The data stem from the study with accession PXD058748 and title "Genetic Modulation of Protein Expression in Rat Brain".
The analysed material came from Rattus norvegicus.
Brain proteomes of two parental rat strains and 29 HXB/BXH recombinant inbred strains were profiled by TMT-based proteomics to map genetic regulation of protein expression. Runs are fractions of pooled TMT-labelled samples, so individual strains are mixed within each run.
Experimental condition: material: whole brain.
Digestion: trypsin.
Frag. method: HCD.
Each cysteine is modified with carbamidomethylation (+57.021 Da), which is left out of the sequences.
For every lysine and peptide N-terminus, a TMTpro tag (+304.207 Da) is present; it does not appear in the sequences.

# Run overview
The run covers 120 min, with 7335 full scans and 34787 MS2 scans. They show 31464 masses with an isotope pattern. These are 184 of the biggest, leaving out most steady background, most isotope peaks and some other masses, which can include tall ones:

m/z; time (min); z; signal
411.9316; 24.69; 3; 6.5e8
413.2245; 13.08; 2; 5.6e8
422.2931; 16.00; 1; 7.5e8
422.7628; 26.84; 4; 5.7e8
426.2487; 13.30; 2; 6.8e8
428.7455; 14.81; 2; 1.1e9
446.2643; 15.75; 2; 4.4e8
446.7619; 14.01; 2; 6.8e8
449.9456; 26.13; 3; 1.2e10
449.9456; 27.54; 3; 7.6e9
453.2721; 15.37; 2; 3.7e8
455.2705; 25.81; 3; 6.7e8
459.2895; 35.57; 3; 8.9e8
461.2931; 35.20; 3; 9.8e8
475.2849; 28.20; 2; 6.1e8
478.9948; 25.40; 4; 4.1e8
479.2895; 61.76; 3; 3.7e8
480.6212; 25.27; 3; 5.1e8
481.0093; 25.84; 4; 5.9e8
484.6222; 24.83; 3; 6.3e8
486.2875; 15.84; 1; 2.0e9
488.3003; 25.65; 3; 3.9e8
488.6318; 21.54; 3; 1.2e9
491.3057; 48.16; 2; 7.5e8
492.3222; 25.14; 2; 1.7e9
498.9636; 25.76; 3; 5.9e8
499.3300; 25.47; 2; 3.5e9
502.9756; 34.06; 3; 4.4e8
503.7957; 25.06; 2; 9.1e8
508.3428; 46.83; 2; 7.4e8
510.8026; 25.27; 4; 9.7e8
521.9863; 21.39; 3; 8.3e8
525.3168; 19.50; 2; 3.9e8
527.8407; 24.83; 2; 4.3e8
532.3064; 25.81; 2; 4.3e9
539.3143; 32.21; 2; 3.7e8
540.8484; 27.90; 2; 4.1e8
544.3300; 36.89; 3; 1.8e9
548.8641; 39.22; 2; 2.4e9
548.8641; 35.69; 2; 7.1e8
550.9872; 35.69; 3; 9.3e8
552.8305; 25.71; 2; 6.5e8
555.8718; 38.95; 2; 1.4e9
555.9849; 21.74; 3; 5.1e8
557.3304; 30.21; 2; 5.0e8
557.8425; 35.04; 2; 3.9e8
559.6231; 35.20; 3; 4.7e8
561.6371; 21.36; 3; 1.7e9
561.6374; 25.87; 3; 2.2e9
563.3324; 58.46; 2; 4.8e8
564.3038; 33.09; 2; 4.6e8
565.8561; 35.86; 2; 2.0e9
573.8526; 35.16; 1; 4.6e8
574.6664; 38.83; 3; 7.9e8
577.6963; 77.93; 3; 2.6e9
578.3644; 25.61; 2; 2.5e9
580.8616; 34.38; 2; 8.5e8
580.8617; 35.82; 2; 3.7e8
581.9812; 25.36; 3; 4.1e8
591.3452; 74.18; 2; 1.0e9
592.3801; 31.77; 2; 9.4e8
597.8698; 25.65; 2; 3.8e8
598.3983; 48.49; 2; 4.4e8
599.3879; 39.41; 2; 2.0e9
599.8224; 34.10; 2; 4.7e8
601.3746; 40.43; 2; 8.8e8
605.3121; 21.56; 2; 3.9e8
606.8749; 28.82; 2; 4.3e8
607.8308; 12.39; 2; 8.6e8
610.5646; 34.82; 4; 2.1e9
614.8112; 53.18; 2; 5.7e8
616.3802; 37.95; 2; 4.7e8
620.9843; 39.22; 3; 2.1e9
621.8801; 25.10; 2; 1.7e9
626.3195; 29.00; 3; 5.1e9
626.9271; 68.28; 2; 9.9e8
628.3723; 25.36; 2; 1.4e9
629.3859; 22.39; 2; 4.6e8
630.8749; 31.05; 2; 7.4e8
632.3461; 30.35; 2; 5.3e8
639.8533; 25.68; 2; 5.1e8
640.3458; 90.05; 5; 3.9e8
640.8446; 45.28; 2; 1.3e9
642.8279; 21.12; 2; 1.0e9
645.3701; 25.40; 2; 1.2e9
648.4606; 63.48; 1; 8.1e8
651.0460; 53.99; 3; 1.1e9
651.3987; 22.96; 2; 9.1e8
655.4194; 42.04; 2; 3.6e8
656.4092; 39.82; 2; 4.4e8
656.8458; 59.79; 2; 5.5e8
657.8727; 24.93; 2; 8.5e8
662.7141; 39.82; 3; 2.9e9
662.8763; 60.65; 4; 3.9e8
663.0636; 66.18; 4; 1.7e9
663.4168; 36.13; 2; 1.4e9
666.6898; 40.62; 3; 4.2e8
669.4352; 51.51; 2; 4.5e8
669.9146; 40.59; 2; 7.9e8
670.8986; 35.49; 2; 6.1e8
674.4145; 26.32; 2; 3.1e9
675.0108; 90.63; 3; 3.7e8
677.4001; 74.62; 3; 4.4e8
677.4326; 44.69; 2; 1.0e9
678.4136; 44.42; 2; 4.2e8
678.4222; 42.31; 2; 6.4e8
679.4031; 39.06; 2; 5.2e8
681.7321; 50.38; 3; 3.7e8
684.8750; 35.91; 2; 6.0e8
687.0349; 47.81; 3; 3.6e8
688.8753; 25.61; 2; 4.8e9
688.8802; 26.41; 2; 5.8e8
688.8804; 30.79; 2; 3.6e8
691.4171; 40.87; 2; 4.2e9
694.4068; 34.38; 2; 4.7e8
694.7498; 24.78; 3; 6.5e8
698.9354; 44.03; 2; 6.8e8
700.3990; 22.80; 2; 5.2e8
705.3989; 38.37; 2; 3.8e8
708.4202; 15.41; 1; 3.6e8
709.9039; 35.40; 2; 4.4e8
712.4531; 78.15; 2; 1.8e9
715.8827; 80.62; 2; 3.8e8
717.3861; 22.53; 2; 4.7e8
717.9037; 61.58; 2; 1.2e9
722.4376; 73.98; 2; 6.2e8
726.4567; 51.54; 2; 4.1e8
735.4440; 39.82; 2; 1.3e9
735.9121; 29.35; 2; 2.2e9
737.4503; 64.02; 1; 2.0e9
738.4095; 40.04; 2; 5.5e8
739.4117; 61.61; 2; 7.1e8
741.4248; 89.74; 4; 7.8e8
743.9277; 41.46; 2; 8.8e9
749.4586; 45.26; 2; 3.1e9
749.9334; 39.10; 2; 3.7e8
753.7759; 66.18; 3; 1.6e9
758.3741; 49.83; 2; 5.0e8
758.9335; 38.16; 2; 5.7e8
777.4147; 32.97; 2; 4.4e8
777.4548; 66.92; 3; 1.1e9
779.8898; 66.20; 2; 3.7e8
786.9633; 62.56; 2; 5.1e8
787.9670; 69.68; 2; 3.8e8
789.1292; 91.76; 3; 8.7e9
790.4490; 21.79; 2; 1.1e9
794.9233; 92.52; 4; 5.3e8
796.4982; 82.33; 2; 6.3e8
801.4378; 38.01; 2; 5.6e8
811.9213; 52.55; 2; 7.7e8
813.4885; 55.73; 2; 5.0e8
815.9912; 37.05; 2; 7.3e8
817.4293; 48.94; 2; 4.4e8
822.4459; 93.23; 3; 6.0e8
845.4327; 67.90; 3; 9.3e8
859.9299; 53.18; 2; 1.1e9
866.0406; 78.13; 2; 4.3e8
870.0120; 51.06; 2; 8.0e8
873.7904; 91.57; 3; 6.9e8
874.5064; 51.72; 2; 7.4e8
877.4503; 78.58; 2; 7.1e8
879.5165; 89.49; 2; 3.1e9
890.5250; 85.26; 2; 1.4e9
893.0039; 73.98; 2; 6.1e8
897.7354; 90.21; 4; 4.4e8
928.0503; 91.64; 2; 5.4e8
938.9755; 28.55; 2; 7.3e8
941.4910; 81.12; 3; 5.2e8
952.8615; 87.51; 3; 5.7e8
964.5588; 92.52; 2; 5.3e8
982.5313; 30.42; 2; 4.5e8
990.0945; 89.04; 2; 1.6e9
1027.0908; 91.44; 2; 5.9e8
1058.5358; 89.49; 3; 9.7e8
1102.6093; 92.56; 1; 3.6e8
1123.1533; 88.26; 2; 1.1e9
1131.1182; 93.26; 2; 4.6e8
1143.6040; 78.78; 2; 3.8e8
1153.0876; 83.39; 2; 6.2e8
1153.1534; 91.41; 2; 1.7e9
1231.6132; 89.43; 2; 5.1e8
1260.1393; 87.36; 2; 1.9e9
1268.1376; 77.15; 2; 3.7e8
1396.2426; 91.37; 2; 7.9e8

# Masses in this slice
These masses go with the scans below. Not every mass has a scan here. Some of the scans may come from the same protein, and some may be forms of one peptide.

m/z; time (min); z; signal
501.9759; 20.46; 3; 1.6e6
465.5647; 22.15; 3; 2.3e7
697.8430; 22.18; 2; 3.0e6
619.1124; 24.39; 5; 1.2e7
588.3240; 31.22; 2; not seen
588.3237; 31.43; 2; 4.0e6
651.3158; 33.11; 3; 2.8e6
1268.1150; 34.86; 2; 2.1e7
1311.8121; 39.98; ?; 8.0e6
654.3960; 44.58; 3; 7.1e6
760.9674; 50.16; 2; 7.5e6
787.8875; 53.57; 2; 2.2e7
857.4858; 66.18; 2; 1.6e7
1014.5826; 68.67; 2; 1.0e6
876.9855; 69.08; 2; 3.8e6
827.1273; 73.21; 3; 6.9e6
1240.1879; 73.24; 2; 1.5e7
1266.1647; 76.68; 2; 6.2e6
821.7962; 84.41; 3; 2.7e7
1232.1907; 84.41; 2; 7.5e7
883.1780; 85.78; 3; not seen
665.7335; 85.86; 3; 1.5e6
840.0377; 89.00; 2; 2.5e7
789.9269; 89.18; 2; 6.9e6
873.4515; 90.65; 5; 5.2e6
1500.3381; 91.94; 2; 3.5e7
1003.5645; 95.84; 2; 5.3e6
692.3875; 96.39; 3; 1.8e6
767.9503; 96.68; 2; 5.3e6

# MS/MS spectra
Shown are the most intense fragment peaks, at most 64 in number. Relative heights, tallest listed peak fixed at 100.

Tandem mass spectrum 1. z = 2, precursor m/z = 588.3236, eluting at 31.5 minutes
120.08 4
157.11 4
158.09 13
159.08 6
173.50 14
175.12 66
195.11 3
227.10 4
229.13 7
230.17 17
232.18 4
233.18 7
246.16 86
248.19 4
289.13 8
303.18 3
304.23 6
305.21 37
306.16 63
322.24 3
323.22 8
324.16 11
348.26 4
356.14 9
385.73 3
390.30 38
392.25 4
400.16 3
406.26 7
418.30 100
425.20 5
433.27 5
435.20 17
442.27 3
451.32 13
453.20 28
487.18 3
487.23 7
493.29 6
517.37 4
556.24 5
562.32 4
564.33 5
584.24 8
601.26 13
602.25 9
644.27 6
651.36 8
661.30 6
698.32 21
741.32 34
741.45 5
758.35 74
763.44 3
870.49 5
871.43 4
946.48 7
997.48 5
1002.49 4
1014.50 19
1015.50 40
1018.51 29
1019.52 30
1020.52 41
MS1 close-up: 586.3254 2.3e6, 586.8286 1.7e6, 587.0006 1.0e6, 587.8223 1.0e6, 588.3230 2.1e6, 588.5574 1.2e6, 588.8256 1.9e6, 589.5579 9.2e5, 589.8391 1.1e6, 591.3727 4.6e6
Leading candidate: IPPEEMR
Est. probability: 0.95
Runners-up: none in contention
From: Cytoplasmic dynein 1 light intermediate chain 2 (Dync1li2, Q62698)
Matched peaks: y1 +R = 175.12, y2 +M = 306.16, y3 +E = 435.20, y5 +PE = 661.30, y6 +P = 758.35, b1 +I = 418.30, b4 +PPE = 741.45, b5 +E = 870.49, y1-H2O = 157.11, y1-NH3 = 158.09, y2-NH3 = 289.13, y5-NH3 = 644.27, y6-NH3 = 741.32, a1 = 390.30, internal PP = 195.11, internal PE = 227.10, internal PPE = 324.16, internal PEE = 356.14, internal PPEE = 453.20, internal PEEM = 487.18, internal PPEEM = 584.24, intact tag = 305.21

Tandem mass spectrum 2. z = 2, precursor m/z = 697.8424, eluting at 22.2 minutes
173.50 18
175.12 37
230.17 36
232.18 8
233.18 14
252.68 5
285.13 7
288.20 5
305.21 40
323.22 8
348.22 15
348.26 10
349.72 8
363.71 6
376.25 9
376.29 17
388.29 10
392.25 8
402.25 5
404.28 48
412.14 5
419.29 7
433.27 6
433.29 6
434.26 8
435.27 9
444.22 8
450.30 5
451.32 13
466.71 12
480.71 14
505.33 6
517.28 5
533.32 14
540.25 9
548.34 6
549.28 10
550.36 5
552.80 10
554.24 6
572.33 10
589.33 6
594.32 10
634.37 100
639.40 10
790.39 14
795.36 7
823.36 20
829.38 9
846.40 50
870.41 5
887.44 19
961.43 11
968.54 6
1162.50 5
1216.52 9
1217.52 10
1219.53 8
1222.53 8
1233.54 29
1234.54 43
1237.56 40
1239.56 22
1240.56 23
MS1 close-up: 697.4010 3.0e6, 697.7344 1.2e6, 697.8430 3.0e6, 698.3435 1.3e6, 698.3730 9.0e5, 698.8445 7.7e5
Leading candidate: EDNCHFLR
Est. probability: 0.99
Runners-up: none in contention
From: Rap guanine nucleotide exchange factor 4 (Rapgef4, D3KR63)
Matched peaks: y1 +R = 175.12, y2 +L = 288.20, y3 +F = 435.27, y4 +H = 572.33, y6 +NC = 846.40, y7 +D = 961.43, b1 +E = 434.26, b2 +D = 549.28, b4 +NC = 823.36, b5^2 +H = 480.71, b6^2 +F = 554.24, y6-NH3 = 829.38, a4 = 795.36, intact tag = 305.21

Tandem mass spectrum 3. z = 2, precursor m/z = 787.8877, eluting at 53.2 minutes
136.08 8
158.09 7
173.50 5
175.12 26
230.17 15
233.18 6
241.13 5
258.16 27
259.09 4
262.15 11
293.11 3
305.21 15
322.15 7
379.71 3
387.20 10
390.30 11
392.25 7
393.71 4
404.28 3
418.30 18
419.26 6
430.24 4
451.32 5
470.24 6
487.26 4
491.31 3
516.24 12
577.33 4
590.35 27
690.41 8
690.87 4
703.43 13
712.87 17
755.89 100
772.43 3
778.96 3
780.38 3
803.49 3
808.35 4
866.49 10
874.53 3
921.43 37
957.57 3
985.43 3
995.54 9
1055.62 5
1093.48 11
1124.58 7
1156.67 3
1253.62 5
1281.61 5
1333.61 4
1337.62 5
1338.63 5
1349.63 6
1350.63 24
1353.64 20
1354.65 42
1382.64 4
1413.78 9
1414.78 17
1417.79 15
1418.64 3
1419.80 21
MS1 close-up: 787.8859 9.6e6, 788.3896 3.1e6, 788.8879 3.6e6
Leading candidate: LGDLYEEEM[+15.9949]R
Est. probability: 0.99
Runners-up: none in contention
From: Vimentin (Vim, P31000)
Matched peaks: y1 +R = 175.12, y2 +M[+15.9949] = 322.15, y7 = 985.43, b1 +L = 418.30, b3 +GD = 590.35, b4 +L = 703.43, b5 +Y = 866.49, b6 +E = 995.54, b7 +E = 1124.58, b8 +E = 1253.62, y1-NH3 = 158.09, y2-CH4SO = 258.16, y3-CH4SO = 387.20, y4-CH4SO = 516.24, y6-CH4SO = 808.35, y7-CH4SO = 921.43, y9-CH4SO = 1093.48, b9-H2O = 1382.64, a1 = 390.30, precursor-CH4SO^2 = 755.89, immonium Y = 136.08, intact tag = 305.21

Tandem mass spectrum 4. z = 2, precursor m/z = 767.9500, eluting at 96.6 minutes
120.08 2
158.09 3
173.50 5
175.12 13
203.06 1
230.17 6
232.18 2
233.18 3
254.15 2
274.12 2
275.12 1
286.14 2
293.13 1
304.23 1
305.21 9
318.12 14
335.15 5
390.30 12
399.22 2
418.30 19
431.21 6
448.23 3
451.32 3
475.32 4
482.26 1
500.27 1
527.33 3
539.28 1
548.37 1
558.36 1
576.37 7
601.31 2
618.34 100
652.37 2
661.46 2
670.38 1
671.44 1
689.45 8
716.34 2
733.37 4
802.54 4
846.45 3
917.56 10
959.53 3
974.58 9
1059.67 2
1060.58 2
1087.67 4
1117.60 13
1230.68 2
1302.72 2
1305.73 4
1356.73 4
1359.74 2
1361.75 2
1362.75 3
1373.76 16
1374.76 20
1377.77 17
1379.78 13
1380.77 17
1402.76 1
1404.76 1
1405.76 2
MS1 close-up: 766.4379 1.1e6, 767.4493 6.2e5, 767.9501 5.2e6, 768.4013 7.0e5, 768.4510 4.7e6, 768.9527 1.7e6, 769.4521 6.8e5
Leading candidate: IGTLLDGIICR
Est. probability: 0.99
Runners-up: none in contention
From: Tp53rk binding protein (Tprkb, M0RBP8)
Matched peaks: y1 +R = 175.12, y2 +C = 335.15, y3 +I = 448.23, y5 +GI = 618.34, y6 +D = 733.37, y7 +L = 846.45, y8 +L = 959.53, y9 +T = 1060.58, y10 +G = 1117.60, b1 +I = 418.30, b2 +G = 475.32, b3 +T = 576.37, b4 +L = 689.45, b5 +L = 802.54, b6 +D = 917.56, b7 +G = 974.58, b8 +I = 1087.67, y1-NH3 = 158.09, y2-NH3 = 318.12, y3-NH3 = 431.21, y5-NH3 = 601.31, y6-NH3 = 716.34, b3-H2O = 558.36, b4-H2O = 671.44, a1 = 390.30, a3 = 548.37, a4 = 661.46, a8 = 1059.67, internal IC = 274.12, internal LDG = 286.14, internal LLDG = 399.22, intact tag = 305.21

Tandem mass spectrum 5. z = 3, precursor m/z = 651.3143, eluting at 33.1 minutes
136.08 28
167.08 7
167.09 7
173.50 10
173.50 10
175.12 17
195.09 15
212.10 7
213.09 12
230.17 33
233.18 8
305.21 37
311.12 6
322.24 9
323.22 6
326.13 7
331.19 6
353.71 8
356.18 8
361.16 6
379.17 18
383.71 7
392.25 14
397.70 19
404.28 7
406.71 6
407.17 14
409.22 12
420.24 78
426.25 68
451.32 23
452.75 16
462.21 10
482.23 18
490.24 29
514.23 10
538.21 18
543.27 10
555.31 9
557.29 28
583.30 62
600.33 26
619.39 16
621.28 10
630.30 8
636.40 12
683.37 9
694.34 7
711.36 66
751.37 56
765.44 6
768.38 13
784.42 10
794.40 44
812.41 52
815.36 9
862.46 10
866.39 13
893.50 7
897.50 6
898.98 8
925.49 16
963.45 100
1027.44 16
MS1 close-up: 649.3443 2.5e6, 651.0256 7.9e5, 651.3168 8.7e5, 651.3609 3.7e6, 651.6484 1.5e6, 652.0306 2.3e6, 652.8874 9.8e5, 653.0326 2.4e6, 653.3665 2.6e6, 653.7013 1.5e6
Leading candidate: DYQTLPDGHMPAM[+15.9949]R
Est. probability: 0.98
Runners-up: none in contention
From: Actin-binding LIM protein 1 (Ablim1, A0A8I5Y6A1)
Matched peaks: y1 +R = 175.12, y4 +PAM[+15.9949] = 490.24, y5 +M = 621.28, y7 +GH = 815.36, y9 +PD = 1027.44, y9^2 = 514.23, b1 +D = 420.24, b2 +Y = 583.30, b3 +Q = 711.36, b4 +T = 812.41, b5 +L = 925.49, y4-CH4SO = 426.25, y5-CH4SO = 557.29, y6-CH4SO = 694.34, y7-CH4SO = 751.37, y8-CH4SO = 866.39, y9-CH4SO = 963.45, y9-CH4SO^2 = 482.23, b4-H2O = 794.40, a1 = 392.25, a2 = 555.31, a3 = 683.37, a4 = 784.42, a5 = 897.50, internal GHM = 326.13, internal PDGH = 407.17, internal PDGHM = 538.21, immonium Y = 136.08, intact tag = 305.21

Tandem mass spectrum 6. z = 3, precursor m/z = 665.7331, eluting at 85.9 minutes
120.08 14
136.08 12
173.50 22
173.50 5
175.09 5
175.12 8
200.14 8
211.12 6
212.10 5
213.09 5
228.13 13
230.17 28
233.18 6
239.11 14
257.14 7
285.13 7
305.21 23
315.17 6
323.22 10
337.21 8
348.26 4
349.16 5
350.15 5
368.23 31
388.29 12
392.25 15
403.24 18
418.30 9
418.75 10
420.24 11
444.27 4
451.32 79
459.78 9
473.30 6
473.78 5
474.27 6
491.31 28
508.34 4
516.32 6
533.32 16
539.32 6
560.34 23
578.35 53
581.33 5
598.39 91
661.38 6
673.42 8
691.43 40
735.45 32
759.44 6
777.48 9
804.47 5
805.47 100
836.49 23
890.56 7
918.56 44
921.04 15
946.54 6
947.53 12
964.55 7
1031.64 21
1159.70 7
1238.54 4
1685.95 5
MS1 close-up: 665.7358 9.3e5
Leading candidate: SVSLNLLQTHFK
Est. probability: 0.99
Runners-up: none in contention
From: DDHD domain containing 2 (Ddhd2, D3ZJ91)
Matched peaks: y1 +K = 451.32, y2 +F = 598.39, y3 +H = 735.45, y3^2 = 368.23, y4 +T = 836.49, y4^2 = 418.75, y5 +Q = 964.55, y6^2 +L = 539.32, b1 +S = 392.25, b2 +V = 491.31, b3 +S = 578.35, b4 +L = 691.43, b5 +N = 805.47, b6 +L = 918.56, b7 +L = 1031.64, b8 +Q = 1159.70, y5-H2O = 946.54, y5-NH3 = 947.53, y5-H2O^2 = 473.78, y5-NH3^2 = 474.27, b2-H2O = 473.30, b3-H2O = 560.34, b4-H2O = 673.42, a5 = 777.48, a6 = 890.56, internal LN-CO = 200.14, internal TH-CO = 211.12, internal LN = 228.13, internal TH = 239.11, internal HF-CO = 257.14, internal HF = 285.13, internal SLN = 315.17, immonium F = 120.08, intact tag = 305.21

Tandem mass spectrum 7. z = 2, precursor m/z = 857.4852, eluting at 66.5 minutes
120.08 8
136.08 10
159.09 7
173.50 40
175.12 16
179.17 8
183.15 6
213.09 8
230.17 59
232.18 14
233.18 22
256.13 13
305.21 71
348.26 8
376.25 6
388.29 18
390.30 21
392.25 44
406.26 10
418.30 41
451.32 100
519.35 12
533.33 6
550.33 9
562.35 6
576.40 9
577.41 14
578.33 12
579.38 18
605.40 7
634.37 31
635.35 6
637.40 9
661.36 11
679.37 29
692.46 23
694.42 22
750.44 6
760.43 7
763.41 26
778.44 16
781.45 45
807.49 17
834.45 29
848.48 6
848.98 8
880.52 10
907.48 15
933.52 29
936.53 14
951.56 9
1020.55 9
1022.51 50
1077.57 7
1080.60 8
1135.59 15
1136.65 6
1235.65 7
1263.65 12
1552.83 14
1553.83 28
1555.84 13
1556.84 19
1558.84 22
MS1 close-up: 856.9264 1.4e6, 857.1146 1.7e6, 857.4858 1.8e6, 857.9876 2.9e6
Leading candidate: SWTVEDLQK
Est. probability: 0.99
Runners-up: none in contention
From: non-specific serine/threonine protein kinase (Stk4, A0A8I5Y708)
Matched peaks: y1 +K = 451.32, y2 +Q = 579.38, y3 +L = 692.46, y4 +D = 807.49, y5 +E = 936.53, y7 +TV = 1136.65, b1 +S = 392.25, b2 +W = 578.33, b3 +T = 679.37, b4 +V = 778.44, b5 +E = 907.48, b6 +D = 1022.51, b7 +L = 1135.59, b8 +Q = 1263.65, y2-NH3 = 562.35, b3-H2O = 661.36, b4-H2O = 760.43, a2 = 550.33, a4 = 750.44, a8 = 1235.65, precursor-H2O^2 = 848.48, precursor-NH3^2 = 848.98, immonium W = 159.09, intact tag = 305.21

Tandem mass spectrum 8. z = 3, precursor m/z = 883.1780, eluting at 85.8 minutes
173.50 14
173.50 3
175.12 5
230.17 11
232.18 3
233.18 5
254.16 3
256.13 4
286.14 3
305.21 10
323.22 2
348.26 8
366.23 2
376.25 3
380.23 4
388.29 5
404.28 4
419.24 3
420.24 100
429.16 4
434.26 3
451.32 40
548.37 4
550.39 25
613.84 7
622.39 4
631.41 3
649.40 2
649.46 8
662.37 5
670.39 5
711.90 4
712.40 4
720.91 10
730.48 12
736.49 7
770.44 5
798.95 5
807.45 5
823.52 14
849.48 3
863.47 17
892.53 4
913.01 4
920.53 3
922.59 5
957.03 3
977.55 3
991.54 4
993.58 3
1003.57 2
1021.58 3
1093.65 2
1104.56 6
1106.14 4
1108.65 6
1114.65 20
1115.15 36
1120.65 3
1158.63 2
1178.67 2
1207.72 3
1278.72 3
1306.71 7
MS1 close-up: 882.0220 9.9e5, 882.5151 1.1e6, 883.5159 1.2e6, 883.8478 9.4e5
Leading candidate: DPRPQSLQLTVGEVSSVVK
Est. probability: 0.99
Runners-up: none in contention
From: C2 calcium-dependent domain containing 2 (C2cd2, A6IQH6)
Matched peaks: y1 +K = 451.32, y2 +V = 550.39, y3 +V = 649.46, y4 +S = 736.49, y5 +S = 823.52, y6 +V = 922.59, y8 +GE = 1108.65, y9 +V = 1207.72, y18^2 = 1114.65, b1 +D = 420.24, b4 +PRP = 770.44, b8^2 = 613.84, b9^2 +L = 670.39, b10^2 +T = 720.91, b12^2 +VG = 798.95, b13^2 +E = 863.47, b14^2 +V = 913.01, y18-NH3^2 = 1106.14, b10-H2O^2 = 711.90, b16-NH3^2 = 991.54, internal PR = 254.16, internal VGE = 286.14, intact tag = 305.21, b10-H2O^2 M+1 = 712.40, y18^2 M+1 = 1115.15

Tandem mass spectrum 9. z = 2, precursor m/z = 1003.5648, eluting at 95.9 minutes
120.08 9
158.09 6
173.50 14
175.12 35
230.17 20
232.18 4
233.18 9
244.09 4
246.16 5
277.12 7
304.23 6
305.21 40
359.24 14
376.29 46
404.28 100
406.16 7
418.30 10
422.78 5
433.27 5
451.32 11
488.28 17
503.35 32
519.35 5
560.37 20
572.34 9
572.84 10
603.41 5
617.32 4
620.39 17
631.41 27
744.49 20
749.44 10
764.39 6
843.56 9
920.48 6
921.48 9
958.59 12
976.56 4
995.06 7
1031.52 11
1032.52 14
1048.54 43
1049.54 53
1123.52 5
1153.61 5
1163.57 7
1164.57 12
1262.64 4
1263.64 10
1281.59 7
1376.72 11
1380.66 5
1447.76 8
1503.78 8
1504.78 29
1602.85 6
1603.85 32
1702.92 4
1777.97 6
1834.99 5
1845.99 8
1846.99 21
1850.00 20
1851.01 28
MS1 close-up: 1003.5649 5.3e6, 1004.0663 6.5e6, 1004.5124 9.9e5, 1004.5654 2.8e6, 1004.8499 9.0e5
Leading candidate: VVGALVDQGVFEELAR
Est. probability: 0.99
Runners-up: none in contention
From: TBC1 domain family member 9 (Tbc1d9, D3ZXE3)
Matched peaks: y1 +R = 175.12, y2 +A = 246.16, y3 +L = 359.24, y4 +E = 488.28, y5 +E = 617.32, y6 +F = 764.39, y8 +GV = 920.48, y9 +Q = 1048.54, y10 +D = 1163.57, y11 +V = 1262.64, y14 +GAL = 1503.78, y15 +V = 1602.85, b1 +V = 404.28, b2 +V = 503.35, b3 +G = 560.37, b4 +A = 631.41, b5 +L = 744.49, b6 +V = 843.56, b7 +D = 958.59, y1-NH3 = 158.09, y9-NH3 = 1031.52, a1 = 376.29, a4 = 603.41, precursor-NH3^2 = 995.06, internal DQ = 244.09, internal FE = 277.12, internal FEE = 406.16, immonium F = 120.08, intact tag = 305.21, y9-NH3 M+1 = 1032.52, y9 M+1 = 1049.54

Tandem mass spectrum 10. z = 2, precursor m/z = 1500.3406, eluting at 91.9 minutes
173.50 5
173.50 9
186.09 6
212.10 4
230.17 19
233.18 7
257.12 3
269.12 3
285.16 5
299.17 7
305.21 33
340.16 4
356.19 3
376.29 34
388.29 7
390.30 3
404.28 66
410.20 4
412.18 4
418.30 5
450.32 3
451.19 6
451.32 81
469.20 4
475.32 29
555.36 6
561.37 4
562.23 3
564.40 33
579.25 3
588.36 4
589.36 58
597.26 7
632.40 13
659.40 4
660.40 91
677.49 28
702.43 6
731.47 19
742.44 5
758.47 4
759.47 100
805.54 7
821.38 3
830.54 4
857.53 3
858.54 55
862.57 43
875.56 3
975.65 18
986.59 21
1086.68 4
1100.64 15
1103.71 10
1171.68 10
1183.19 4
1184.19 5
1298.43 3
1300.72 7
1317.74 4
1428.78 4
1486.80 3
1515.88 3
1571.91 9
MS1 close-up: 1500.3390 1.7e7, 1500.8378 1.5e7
Leading candidate: VANAVVQNAEQGPNAEQLGQLLK
Est. probability: 0.99
Runners-up: none in contention
From: Protein phosphatase 6, regulatory subunit 1 (Ppp6r1, A0ABK0LTU6)
Matched peaks: y1 +K = 451.32, y2 +L = 564.40, y3 +L = 677.49, y4 +Q = 805.54, y5 +G = 862.57, y6 +L = 975.65, y7 +Q = 1103.71, y12 = 1571.91, b1 +V = 404.28, b2 +A = 475.32, b3 +N = 589.36, b4 +A = 660.40, b5 +V = 759.47, b6 +V = 858.54, b7 +Q = 986.59, b8 +N = 1100.64, b9 +A = 1171.68, b10 +E = 1300.72, b11 +Q = 1428.78, y7-NH3 = 1086.68, b5-NH3 = 742.44, a1 = 376.29, a3 = 561.37, a4 = 632.40, a5 = 731.47, a6 = 830.54, internal AN = 186.09, internal PN = 212.10, internal ANA = 257.12, internal GPN = 269.12, internal NAV = 285.16, internal QLG = 299.17, internal GPNA = 340.16, internal ANAV = 356.19, internal EQGP = 412.18, intact tag = 305.21

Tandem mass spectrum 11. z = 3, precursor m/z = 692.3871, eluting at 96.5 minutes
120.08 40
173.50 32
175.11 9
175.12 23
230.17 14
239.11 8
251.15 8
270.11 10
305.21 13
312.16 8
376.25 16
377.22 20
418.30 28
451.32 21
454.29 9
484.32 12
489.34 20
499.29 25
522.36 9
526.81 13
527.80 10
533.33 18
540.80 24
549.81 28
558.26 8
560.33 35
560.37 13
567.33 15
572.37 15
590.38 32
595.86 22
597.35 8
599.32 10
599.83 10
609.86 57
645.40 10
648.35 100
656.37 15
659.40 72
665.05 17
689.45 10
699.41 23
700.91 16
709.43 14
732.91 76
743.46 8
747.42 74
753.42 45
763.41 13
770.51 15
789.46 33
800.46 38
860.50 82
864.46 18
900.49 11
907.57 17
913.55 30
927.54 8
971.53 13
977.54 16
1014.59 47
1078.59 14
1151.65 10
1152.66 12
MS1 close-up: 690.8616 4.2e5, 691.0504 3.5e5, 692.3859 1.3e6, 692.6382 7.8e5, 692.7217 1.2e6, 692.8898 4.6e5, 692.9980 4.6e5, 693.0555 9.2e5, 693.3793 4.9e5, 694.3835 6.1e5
Leading candidate: IDDVLHTLTGAM[+15.9949]SLLR
Est. probability: 0.99
Runners-up: none in contention
From: Afadin (Afdn, O35889)
Matched peaks: y1 +R = 175.12, y7 = 763.41, y8 +T = 864.46, y9 +L = 977.54, y10 +T = 1078.59, b1 +I = 418.30, b2 +D = 533.33, b3 +D = 648.35, b4 +V = 747.42, b5 +L = 860.50, b6^2 +H = 499.29, b7^2 +T = 549.81, y7-CH4SO = 699.41, y8-CH4SO = 800.46, y9-CH4SO = 913.55, y10-CH4SO = 1014.59, y11-CH4SO = 1151.65, y11-H2O^2 = 599.32, b7-H2O^2 = 540.80, b8-H2O^2 = 597.35, intact tag = 305.21, y11-H2O^2 M+1 = 599.83, y11-CH4SO M+1 = 1152.66

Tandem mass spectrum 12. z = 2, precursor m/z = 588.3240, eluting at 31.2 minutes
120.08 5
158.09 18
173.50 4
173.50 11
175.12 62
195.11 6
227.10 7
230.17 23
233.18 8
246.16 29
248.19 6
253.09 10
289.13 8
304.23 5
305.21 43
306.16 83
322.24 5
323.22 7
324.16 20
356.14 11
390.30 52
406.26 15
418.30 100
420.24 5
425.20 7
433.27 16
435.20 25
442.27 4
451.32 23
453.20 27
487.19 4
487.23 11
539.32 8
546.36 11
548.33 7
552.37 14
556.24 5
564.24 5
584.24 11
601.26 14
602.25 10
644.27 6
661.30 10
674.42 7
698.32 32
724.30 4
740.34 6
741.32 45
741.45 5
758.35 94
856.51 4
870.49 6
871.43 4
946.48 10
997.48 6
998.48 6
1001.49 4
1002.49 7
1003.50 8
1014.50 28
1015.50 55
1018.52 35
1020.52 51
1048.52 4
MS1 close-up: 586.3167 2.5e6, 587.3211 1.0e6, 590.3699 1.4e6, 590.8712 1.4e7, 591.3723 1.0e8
Same precursor as scan 1 and at about the same time. Recurring here: that scan's b1, b4, b5, y1, y2, y3, y5 and y6.
Leading candidate: IPPEEMR
Est. probability: 0.99
Runners-up: none in contention
From: Cytoplasmic dynein 1 light intermediate chain 2 (Dync1li2, Q62698)
Matched peaks: y1 +R = 175.12, y2 +M = 306.16, y3 +E = 435.20, y4 +E = 564.24, y5 +P = 661.30, y6 +P = 758.35, b1 +I = 418.30, b4 +PPE = 741.45, b5 +E = 870.49, y1-NH3 = 158.09, y2-NH3 = 289.13, y5-NH3 = 644.27, y6-H2O = 740.34, y6-NH3 = 741.32, a1 = 390.30, internal PP = 195.11, internal PE = 227.10, internal PPE = 324.16, internal PEE = 356.14, internal PPEE = 453.20, internal PEEM = 487.19, internal PPEEM = 584.24, intact tag = 305.21

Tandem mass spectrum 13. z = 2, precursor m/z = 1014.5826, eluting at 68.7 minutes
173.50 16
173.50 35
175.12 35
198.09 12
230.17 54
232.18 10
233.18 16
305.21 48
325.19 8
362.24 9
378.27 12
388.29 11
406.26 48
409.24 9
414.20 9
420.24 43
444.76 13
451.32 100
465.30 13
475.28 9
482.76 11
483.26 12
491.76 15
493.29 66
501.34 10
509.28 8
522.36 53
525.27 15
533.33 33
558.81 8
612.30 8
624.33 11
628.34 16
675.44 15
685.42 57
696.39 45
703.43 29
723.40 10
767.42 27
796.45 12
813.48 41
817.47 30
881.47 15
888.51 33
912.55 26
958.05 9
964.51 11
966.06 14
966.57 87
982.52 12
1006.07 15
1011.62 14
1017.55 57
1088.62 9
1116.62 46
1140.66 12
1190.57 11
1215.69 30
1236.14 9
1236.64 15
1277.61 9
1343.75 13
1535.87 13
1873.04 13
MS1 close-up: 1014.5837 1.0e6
Leading candidate: TSPLNAEVVQYAK
Est. probability: 0.99
Runners-up: none in contention
From: F-box/LRR-repeat protein 4 (Fbxl4, F7FMX3)
Matched peaks: y1 +K = 451.32, y2 +A = 522.36, y3 +Y = 685.42, y4 +Q = 813.48, y5 +V = 912.55, y6 +V = 1011.62, y7 +E = 1140.66, y11 = 1535.87, b1 +T = 406.26, b2 +S = 493.29, b4 +PL = 703.43, b5 +N = 817.47, b6 +A = 888.51, b7 +E = 1017.55, b8 +V = 1116.62, b9 +V = 1215.69, b10 +Q = 1343.75, y4-NH3 = 796.45, b2-H2O = 475.28, a1 = 378.27, a2 = 465.30, a4 = 675.44, a8 = 1088.62, precursor-NH3^2 = 1006.07, internal PLN = 325.19, internal NAEV = 414.20, internal PLNAE = 525.27, internal PLNAEV = 624.33, intact tag = 305.21

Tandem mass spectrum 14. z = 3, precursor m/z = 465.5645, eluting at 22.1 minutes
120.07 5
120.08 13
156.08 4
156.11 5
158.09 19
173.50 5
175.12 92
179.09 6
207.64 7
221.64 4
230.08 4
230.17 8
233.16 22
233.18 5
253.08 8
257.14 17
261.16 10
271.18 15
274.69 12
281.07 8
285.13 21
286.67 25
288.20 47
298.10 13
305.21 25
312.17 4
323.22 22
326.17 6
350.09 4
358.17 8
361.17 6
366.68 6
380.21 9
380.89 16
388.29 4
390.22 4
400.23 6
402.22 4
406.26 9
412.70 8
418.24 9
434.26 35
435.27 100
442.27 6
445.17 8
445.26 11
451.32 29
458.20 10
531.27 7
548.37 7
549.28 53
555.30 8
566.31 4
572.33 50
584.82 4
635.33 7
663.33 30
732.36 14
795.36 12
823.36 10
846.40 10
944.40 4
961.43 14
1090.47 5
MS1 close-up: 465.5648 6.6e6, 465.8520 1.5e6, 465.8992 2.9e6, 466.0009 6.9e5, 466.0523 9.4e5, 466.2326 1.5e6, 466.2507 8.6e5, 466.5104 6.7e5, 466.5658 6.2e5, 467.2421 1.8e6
Same neutral mass as scan 2, at another charge and at about the same time. Recurring here: scan 2's b2, b4, y1, y2, y3, y4, y6 and y7.
Leading candidate: EDNCHFLR
Est. probability: 0.99
Runners-up: none in contention
From: Rap guanine nucleotide exchange factor 4 (Rapgef4, D3KR63)
Matched peaks: y1 +R = 175.12, y2 +L = 288.20, y3 +F = 435.27, y4 +H = 572.33, y4^2 = 286.67, y5 +C = 732.36, y5^2 = 366.68, y6 +N = 846.40, y7 +D = 961.43, b1 +E = 434.26, b2 +D = 549.28, b3 +N = 663.33, b4 +C = 823.36, y1-NH3 = 158.09, y2-NH3 = 271.18, y3-NH3 = 418.24, y4-NH3 = 555.30, y5-NH3^2 = 358.17, y7-NH3 = 944.40, b2-H2O = 531.27, a1 = 406.26, a3 = 635.33, a4 = 795.36, internal DN = 230.08, internal FL-CO = 233.16, internal HF-CO = 257.14, internal FL = 261.16, internal HF = 285.13, internal CH = 298.10, internal CHF = 445.17, immonium F = 120.08, intact tag = 305.21

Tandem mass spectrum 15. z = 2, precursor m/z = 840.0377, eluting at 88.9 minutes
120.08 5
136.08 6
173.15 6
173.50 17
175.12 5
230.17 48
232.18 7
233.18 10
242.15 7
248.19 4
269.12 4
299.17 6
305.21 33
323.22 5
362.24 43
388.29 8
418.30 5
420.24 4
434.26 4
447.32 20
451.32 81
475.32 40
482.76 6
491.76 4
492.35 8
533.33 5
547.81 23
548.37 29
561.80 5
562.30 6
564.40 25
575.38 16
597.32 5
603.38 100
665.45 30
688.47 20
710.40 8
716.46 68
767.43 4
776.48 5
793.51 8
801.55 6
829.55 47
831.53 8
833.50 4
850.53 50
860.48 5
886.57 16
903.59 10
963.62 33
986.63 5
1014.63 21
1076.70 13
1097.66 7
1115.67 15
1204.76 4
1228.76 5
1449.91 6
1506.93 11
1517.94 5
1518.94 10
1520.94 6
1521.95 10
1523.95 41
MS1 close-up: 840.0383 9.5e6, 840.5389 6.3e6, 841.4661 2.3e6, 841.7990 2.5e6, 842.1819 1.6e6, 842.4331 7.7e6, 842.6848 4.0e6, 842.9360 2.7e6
Leading candidate: GLQILGQTLK
Est. probability: 0.99
Runners-up: none in contention
From: Potassium voltage-gated channel subfamily A member 2 (Kcna2, P63142) (or a close relative)
Matched peaks: y1 +K = 451.32, y2 +L = 564.40, y3 +T = 665.45, y4 +Q = 793.51, y5 +G = 850.53, y6 +L = 963.62, y7 +I = 1076.70, y8 +Q = 1204.76, b1 +G = 362.24, b2 +L = 475.32, b3 +Q = 603.38, b4 +I = 716.46, b5 +L = 829.55, b6 +G = 886.57, b7 +Q = 1014.63, b8 +T = 1115.67, b9 +L = 1228.76, y4-NH3 = 776.48, y5-NH3 = 833.50, b8-H2O = 1097.66, a2 = 447.32, a3 = 575.38, a4 = 688.47, a5 = 801.55, a7 = 986.63, precursor-NH3^2 = 831.53, internal LQ = 242.15, internal LGQ = 299.17, intact tag = 305.21

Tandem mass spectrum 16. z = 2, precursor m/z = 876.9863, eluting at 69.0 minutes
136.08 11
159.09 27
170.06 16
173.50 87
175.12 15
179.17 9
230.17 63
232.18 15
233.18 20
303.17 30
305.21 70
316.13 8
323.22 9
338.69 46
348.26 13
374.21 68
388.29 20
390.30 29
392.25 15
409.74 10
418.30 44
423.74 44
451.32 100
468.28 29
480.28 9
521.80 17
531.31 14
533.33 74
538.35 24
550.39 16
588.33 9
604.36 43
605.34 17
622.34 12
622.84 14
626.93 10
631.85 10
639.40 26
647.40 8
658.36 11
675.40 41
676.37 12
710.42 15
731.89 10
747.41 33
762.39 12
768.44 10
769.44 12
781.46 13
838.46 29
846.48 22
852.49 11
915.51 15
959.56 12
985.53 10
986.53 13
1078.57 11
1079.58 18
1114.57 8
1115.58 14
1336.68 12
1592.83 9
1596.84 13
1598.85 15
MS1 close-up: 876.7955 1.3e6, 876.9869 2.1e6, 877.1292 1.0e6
Leading candidate: IDAAYFETSK
Est. probability: 0.99
Runners-up: none in contention
From: Tubulin gamma complex component 3 (Tubgcp3, A0A8I6GLP6)
Matched peaks: y1 +K = 451.32, y2 +S = 538.35, y3 +T = 639.40, y4 +E = 768.44, y5 +F = 915.51, y6 +Y = 1078.57, b1 +I = 418.30, b2 +D = 533.33, b3 +A = 604.36, b4 +A = 675.40, b5 +Y = 838.46, b6 +F = 985.53, b7 +E = 1114.57, a1 = 390.30, a4 = 647.40, immonium Y = 136.08, intact tag = 305.21

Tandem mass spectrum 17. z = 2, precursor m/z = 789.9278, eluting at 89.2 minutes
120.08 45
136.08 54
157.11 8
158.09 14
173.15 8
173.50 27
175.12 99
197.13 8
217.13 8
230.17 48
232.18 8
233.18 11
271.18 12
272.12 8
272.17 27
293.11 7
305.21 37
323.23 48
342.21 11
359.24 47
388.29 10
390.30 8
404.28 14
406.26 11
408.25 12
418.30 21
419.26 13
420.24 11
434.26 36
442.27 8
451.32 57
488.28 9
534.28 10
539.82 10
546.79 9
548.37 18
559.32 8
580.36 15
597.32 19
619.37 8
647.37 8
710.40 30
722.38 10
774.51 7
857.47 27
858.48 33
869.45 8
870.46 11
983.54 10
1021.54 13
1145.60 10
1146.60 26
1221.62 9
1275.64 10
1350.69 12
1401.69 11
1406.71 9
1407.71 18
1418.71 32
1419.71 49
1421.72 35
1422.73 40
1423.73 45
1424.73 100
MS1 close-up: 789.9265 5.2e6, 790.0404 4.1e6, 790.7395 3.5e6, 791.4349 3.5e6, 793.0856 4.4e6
Leading candidate: EYLFYAEALR
Est. probability: 0.99
Runners-up: none in contention
From: Sorting nexin-4 (Snx4, A0A8I6AAD8)
Matched peaks: y1 +R = 175.12, y3 +AL = 359.24, y4 +E = 488.28, y5 +A = 559.32, y6 +Y = 722.38, y7 +F = 869.45, y9 +YL = 1145.60, b1 +E = 434.26, b2 +Y = 597.32, b3 +L = 710.40, b4 +F = 857.47, y1-H2O = 157.11, y1-NH3 = 158.09, y2-NH3 = 271.18, y3-NH3 = 342.21, a1 = 406.26, internal AEA = 272.12, immonium F = 120.08, immonium Y = 136.08, intact tag = 305.21

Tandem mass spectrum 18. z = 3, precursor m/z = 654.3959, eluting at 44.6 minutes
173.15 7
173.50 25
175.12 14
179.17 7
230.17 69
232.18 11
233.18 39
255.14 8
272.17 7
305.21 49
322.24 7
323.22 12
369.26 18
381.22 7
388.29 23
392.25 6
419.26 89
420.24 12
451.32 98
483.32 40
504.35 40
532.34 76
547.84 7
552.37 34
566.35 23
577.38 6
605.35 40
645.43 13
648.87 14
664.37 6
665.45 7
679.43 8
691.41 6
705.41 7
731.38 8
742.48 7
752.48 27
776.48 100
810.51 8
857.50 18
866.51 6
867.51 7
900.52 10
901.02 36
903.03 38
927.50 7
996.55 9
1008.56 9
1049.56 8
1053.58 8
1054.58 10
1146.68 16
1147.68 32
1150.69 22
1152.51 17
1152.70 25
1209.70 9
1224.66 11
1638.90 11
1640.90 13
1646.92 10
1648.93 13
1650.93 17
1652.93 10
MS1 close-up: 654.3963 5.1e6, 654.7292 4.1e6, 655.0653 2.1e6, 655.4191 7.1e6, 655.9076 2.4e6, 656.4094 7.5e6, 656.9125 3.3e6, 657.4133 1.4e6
Leading candidate: KLDEDSLTK
Est. probability: 0.99
Runners-up: none in contention
From: non-specific serine/threonine protein kinase (Stk4, A0A8I5Y708)
Matched peaks: y1 +K = 451.32, y2 +T = 552.37, y3 +L = 665.45, y4 +S = 752.48, y5 +D = 867.51, y6 +E = 996.55, y8 +LD = 1224.66, b1^2 +K = 369.26, b3^2 +LD = 483.32, b4^2 +E = 547.84, b5 +D = 1209.70, b5^2 = 605.35, b6^2 +S = 648.87, b7^2 +L = 705.41, intact tag = 305.21

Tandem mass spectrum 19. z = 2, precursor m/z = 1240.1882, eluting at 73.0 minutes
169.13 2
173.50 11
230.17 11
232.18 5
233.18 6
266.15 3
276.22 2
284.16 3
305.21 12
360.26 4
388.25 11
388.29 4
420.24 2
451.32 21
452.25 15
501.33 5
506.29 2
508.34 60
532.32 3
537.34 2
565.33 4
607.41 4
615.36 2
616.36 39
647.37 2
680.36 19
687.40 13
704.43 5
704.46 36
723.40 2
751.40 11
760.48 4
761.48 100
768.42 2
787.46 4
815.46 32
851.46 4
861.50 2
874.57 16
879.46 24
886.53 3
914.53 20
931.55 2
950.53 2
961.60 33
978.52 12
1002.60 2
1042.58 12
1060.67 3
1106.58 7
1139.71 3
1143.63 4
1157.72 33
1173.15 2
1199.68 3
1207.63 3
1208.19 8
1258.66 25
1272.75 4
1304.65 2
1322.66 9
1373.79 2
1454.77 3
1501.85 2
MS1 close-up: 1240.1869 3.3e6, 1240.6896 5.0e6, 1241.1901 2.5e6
Leading candidate: M[+15.9949]LDAQVQTDPVSIGPVGK
Est. probability: 0.99
Runners-up: none in contention
From: Breast carcinoma-amplified sequence 1 homolog (Bcas1, Q3ZB98)
Matched peaks: y1 +K = 451.32, y2 +G = 508.34, y3 +V = 607.41, y4 +P = 704.46, y5 +G = 761.48, y6 +I = 874.57, y7 +S = 961.60, y8 +V = 1060.67, y9 +P = 1157.72, y10 +D = 1272.75, y11 +T = 1373.79, y11^2 = 687.40, y12 +Q = 1501.85, b1 +M[+15.9949] = 452.25, b2 +L = 565.33, b3 +D = 680.36, b4 +A = 751.40, b5 +Q = 879.46, b6 +V = 978.52, b7 +Q = 1106.58, b8 +T = 1207.63, b9 +D = 1322.66, y9-H2O = 1139.71, b2-CH4SO = 501.33, b3-CH4SO = 616.36, b5-CH4SO = 815.46, b6-CH4SO = 914.53, b7-CH4SO = 1042.58, b8-CH4SO = 1143.63, b9-CH4SO = 1258.66, b9-H2O = 1304.65, b11-CH4SO = 1454.77, a2 = 537.34, a4 = 723.40, a5 = 851.46, a6 = 950.53, precursor-CH4SO^2 = 1208.19, internal PVS-H2O = 266.15, internal PVS = 284.16, intact tag = 305.21

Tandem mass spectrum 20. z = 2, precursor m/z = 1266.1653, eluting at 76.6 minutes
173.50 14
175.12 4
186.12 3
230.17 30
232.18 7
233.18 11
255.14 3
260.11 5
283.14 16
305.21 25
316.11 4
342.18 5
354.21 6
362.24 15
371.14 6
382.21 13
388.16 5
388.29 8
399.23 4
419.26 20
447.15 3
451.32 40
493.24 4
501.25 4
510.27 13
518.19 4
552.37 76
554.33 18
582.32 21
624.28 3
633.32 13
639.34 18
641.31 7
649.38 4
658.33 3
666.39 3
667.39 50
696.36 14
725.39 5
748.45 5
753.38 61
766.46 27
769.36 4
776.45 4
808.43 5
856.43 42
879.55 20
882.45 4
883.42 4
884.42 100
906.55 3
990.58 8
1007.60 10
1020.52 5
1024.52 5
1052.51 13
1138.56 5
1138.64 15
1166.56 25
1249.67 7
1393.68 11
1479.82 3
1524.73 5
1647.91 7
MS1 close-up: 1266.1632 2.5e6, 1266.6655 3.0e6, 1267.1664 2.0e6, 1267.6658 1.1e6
Leading candidate: GGYGGGMPANVQMQLVDTK
Est. probability: 0.99
Runners-up: none in contention
From: CDC42 small effector protein 2 (Cdc42se2, A1L1K4)
Matched peaks: y1 +K = 451.32, y2 +T = 552.37, y3 +D = 667.39, y4 +V = 766.46, y5 +L = 879.55, y6 +Q = 1007.60, y7 +M = 1138.64, y10 +NVQ = 1479.82, y12 +PA = 1647.91, b1 +G = 362.24, b2 +G = 419.26, b3 +Y = 582.32, b4 +G = 639.34, b5 +G = 696.36, b6 +G = 753.38, b7 +M = 884.42, b9 +PA = 1052.51, b10 +N = 1166.56, b12 +VQ = 1393.68, b13 +M = 1524.73, y3-H2O = 649.38, y4-H2O = 748.45, y6-NH3 = 990.58, y8-NH3 = 1249.67, a3 = 554.33, a6 = 725.39, a7 = 856.43, a9 = 1024.52, a10 = 1138.56, internal QM = 260.11, internal PAN = 283.14, internal NVQ = 342.18, internal PANV = 382.21, internal QMQ = 388.16, internal QMQL = 501.25, internal PANVQ = 510.27, internal PANVQM = 641.31, intact tag = 305.21

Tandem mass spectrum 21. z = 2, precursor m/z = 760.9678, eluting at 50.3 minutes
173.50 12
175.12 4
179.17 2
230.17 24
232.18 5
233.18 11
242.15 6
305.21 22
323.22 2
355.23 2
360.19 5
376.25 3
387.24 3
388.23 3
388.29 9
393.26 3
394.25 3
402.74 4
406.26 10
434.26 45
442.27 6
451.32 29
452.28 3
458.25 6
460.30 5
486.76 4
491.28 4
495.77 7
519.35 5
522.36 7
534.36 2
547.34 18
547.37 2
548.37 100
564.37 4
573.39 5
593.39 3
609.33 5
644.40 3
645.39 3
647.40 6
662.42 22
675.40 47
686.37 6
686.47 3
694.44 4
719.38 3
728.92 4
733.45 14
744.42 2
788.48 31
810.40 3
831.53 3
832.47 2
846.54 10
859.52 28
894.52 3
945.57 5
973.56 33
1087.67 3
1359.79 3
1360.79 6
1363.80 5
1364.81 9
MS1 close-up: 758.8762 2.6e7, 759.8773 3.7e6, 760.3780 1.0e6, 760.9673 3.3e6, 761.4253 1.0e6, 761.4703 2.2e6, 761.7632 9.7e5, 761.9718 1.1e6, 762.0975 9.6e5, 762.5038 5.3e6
Leading candidate: IEQLANPK
Est. probability: 0.70
Runners-up: EIQLANPK - 0.30
From: Sodium- and chloride-dependent transporter XTRP3 (Slc6a20, Q64093), if the peptide is right
Matched peaks (top candidate): y1 +K = 451.32, y2 +P = 548.37, y3 +N = 662.42, y4 +A = 733.45, y5 +L = 846.54, b2 +IE = 547.34, b3 +Q = 675.40, b4 +L = 788.48, b5 +A = 859.52, b6 +N = 973.56, y3-H2O = 644.40, y3-NH3 = 645.39, a2 = 519.35, a3 = 647.40, a5 = 831.53, a6 = 945.57, internal QL = 242.15, intact tag = 305.21

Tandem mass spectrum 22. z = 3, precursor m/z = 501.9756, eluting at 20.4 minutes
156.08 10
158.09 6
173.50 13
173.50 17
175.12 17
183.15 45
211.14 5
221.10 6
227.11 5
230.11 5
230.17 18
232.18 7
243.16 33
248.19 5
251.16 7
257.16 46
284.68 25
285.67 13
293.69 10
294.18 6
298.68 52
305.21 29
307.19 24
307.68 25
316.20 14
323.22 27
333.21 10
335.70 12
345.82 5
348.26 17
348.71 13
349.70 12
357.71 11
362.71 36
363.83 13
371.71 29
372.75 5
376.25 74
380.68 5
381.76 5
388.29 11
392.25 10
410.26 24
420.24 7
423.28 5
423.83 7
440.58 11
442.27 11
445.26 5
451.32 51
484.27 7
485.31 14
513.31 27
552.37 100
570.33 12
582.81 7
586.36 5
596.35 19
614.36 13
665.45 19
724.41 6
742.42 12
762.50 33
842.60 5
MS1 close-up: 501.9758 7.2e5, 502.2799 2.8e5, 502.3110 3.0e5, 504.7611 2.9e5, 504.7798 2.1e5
Leading candidate: AHTQPITK
Est. probability: 0.99
Runners-up: none in contention
From: Vesicular membrane protein p24 (Predicted), isoform CRA_a (Nrsn1, A6KLD9)
Matched peaks: y1 +K = 451.32, y2 +T = 552.37, y3 +I = 665.45, y4 +P = 762.50, y4^2 = 381.76, b1 +A = 376.25, b2 +H = 513.31, b2^2 = 257.16, b3 +T = 614.36, b3^2 = 307.68, b4 +Q = 742.42, b4^2 = 371.71, b5^2 +P = 420.24, y4-H2O^2 = 372.75, b3-H2O = 596.35, b3-H2O^2 = 298.68, b4-H2O = 724.41, b4-H2O^2 = 362.71, a1 = 348.26, a2 = 485.31, a3 = 586.36, internal PI-CO = 183.15, internal PI = 211.14, internal TQ = 230.11, intact tag = 305.21

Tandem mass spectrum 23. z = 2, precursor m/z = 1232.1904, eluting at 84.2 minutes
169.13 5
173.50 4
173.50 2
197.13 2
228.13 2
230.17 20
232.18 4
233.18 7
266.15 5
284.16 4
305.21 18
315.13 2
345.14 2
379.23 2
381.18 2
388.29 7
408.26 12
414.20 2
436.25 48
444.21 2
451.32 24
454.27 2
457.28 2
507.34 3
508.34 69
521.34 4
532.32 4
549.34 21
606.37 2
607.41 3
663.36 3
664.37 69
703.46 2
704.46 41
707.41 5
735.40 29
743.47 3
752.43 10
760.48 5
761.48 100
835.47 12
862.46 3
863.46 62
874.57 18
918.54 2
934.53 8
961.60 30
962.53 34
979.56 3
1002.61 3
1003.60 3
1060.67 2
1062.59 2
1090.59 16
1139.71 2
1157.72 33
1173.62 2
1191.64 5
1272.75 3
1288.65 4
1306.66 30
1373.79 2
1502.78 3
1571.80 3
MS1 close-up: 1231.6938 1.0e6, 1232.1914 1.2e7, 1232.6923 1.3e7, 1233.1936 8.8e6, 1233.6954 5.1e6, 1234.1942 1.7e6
Compared with scan 19, this peptide measures about 16.00 Da lighter. Shared peaks include scan 19's y4, y5, y6, y7, y8, y9, y10 and y11. Moved by the same mass: scan 19's b1 to 436.25, b2 to 549.34, b3 to 664.37, b4 to 735.40, b5 to 863.46.
Leading candidate: MLDAQVQTDPVSIGPVGK
Est. probability: 0.99
Runners-up: none in contention
From: Breast carcinoma-amplified sequence 1 homolog (Bcas1, Q3ZB98)
Matched peaks: y1 +K = 451.32, y2 +G = 508.34, y3 +V = 607.41, y4 +P = 704.46, y5 +G = 761.48, y6 +I = 874.57, y7 +S = 961.60, y8 +V = 1060.67, y9 +P = 1157.72, y10 +D = 1272.75, y11 +T = 1373.79, b1 +M = 436.25, b2 +L = 549.34, b3 +D = 664.37, b4 +A = 735.40, b5 +Q = 863.46, b6 +V = 962.53, b7 +Q = 1090.59, b8 +T = 1191.64, b9 +D = 1306.66, b11 +PV = 1502.78, y9-H2O = 1139.71, b8-H2O = 1173.62, b9-H2O = 1288.65, b12-H2O = 1571.80, a1 = 408.26, a2 = 521.34, a4 = 707.41, a5 = 835.47, a6 = 934.53, a7 = 1062.59, internal PV-CO = 169.13, internal PV = 197.13, internal QV = 228.13, internal PVS-H2O = 266.15, internal PVS = 284.16, internal DAQ = 315.13, internal QTD = 345.14, internal DAQV = 414.20, internal VQTD = 444.21, internal PVSIG = 454.27, intact tag = 305.21

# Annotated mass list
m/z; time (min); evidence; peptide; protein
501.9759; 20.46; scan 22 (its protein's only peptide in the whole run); AHTQPITK; Nrsn1 (rests on one peptide)
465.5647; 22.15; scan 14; EDNCHFLR; Rapgef4
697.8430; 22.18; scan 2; EDNCHFLR; Rapgef4
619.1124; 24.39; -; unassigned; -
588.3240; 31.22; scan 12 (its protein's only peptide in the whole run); IPPEEMR; Dync1li2 (rests on one peptide)
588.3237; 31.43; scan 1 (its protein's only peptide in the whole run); IPPEEMR; Dync1li2 (rests on one peptide)
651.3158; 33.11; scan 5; DYQTLPDGHMPAM[+15.9949]R; Ablim1
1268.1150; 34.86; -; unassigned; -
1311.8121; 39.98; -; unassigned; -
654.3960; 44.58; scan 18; KLDEDSLTK; Stk4
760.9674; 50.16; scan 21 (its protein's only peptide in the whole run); IEQLANPK (uncertain); Slc6a20, if the peptide is right (rests on one peptide)
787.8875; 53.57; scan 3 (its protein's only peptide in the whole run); LGDLYEEEM[+15.9949]R; Vim (rests on one peptide)
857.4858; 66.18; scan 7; SWTVEDLQK; Stk4
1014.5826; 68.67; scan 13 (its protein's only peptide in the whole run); TSPLNAEVVQYAK; Fbxl4 (rests on one peptide)
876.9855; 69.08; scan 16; IDAAYFETSK; Tubgcp3
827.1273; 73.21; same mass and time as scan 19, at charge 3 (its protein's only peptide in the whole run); M[+15.9949]LDAQVQTDPVSIGPVGK; Bcas1 (rests on one peptide)
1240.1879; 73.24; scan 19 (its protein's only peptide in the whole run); M[+15.9949]LDAQVQTDPVSIGPVGK; Bcas1 (rests on one peptide)
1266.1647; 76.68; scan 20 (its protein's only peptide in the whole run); GGYGGGMPANVQMQLVDTK; Cdc42se2 (rests on one peptide)
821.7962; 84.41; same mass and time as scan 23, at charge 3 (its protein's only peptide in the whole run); MLDAQVQTDPVSIGPVGK; Bcas1 (rests on one peptide)
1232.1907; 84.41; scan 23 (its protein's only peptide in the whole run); MLDAQVQTDPVSIGPVGK; Bcas1 (rests on one peptide)
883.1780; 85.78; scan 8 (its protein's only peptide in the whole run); DPRPQSLQLTVGEVSSVVK; C2cd2 (rests on one peptide)
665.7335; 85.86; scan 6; SVSLNLLQTHFK; Ddhd2
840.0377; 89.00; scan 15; GLQILGQTLK; Kcna2 (or a close relative)
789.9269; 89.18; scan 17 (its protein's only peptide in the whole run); EYLFYAEALR; Snx4 (rests on one peptide)
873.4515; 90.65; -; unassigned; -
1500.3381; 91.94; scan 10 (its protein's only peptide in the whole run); VANAVVQNAEQGPNAEQLGQLLK; Ppp6r1 (rests on one peptide)
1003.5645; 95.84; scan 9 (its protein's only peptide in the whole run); VVGALVDQGVFEELAR; Tbc1d9 (rests on one peptide)
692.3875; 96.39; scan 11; IDDVLHTLTGAM[+15.9949]SLLR; Afdn
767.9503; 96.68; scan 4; IGTLLDGIICR; Tprkb

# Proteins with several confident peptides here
- Scans 7 and 18: 2 peptides of non-specific serine/threonine protein kinase (Stk4, A0A8I5Y708). These scans cover residues 103-111 and 525-533 of its 574 residues.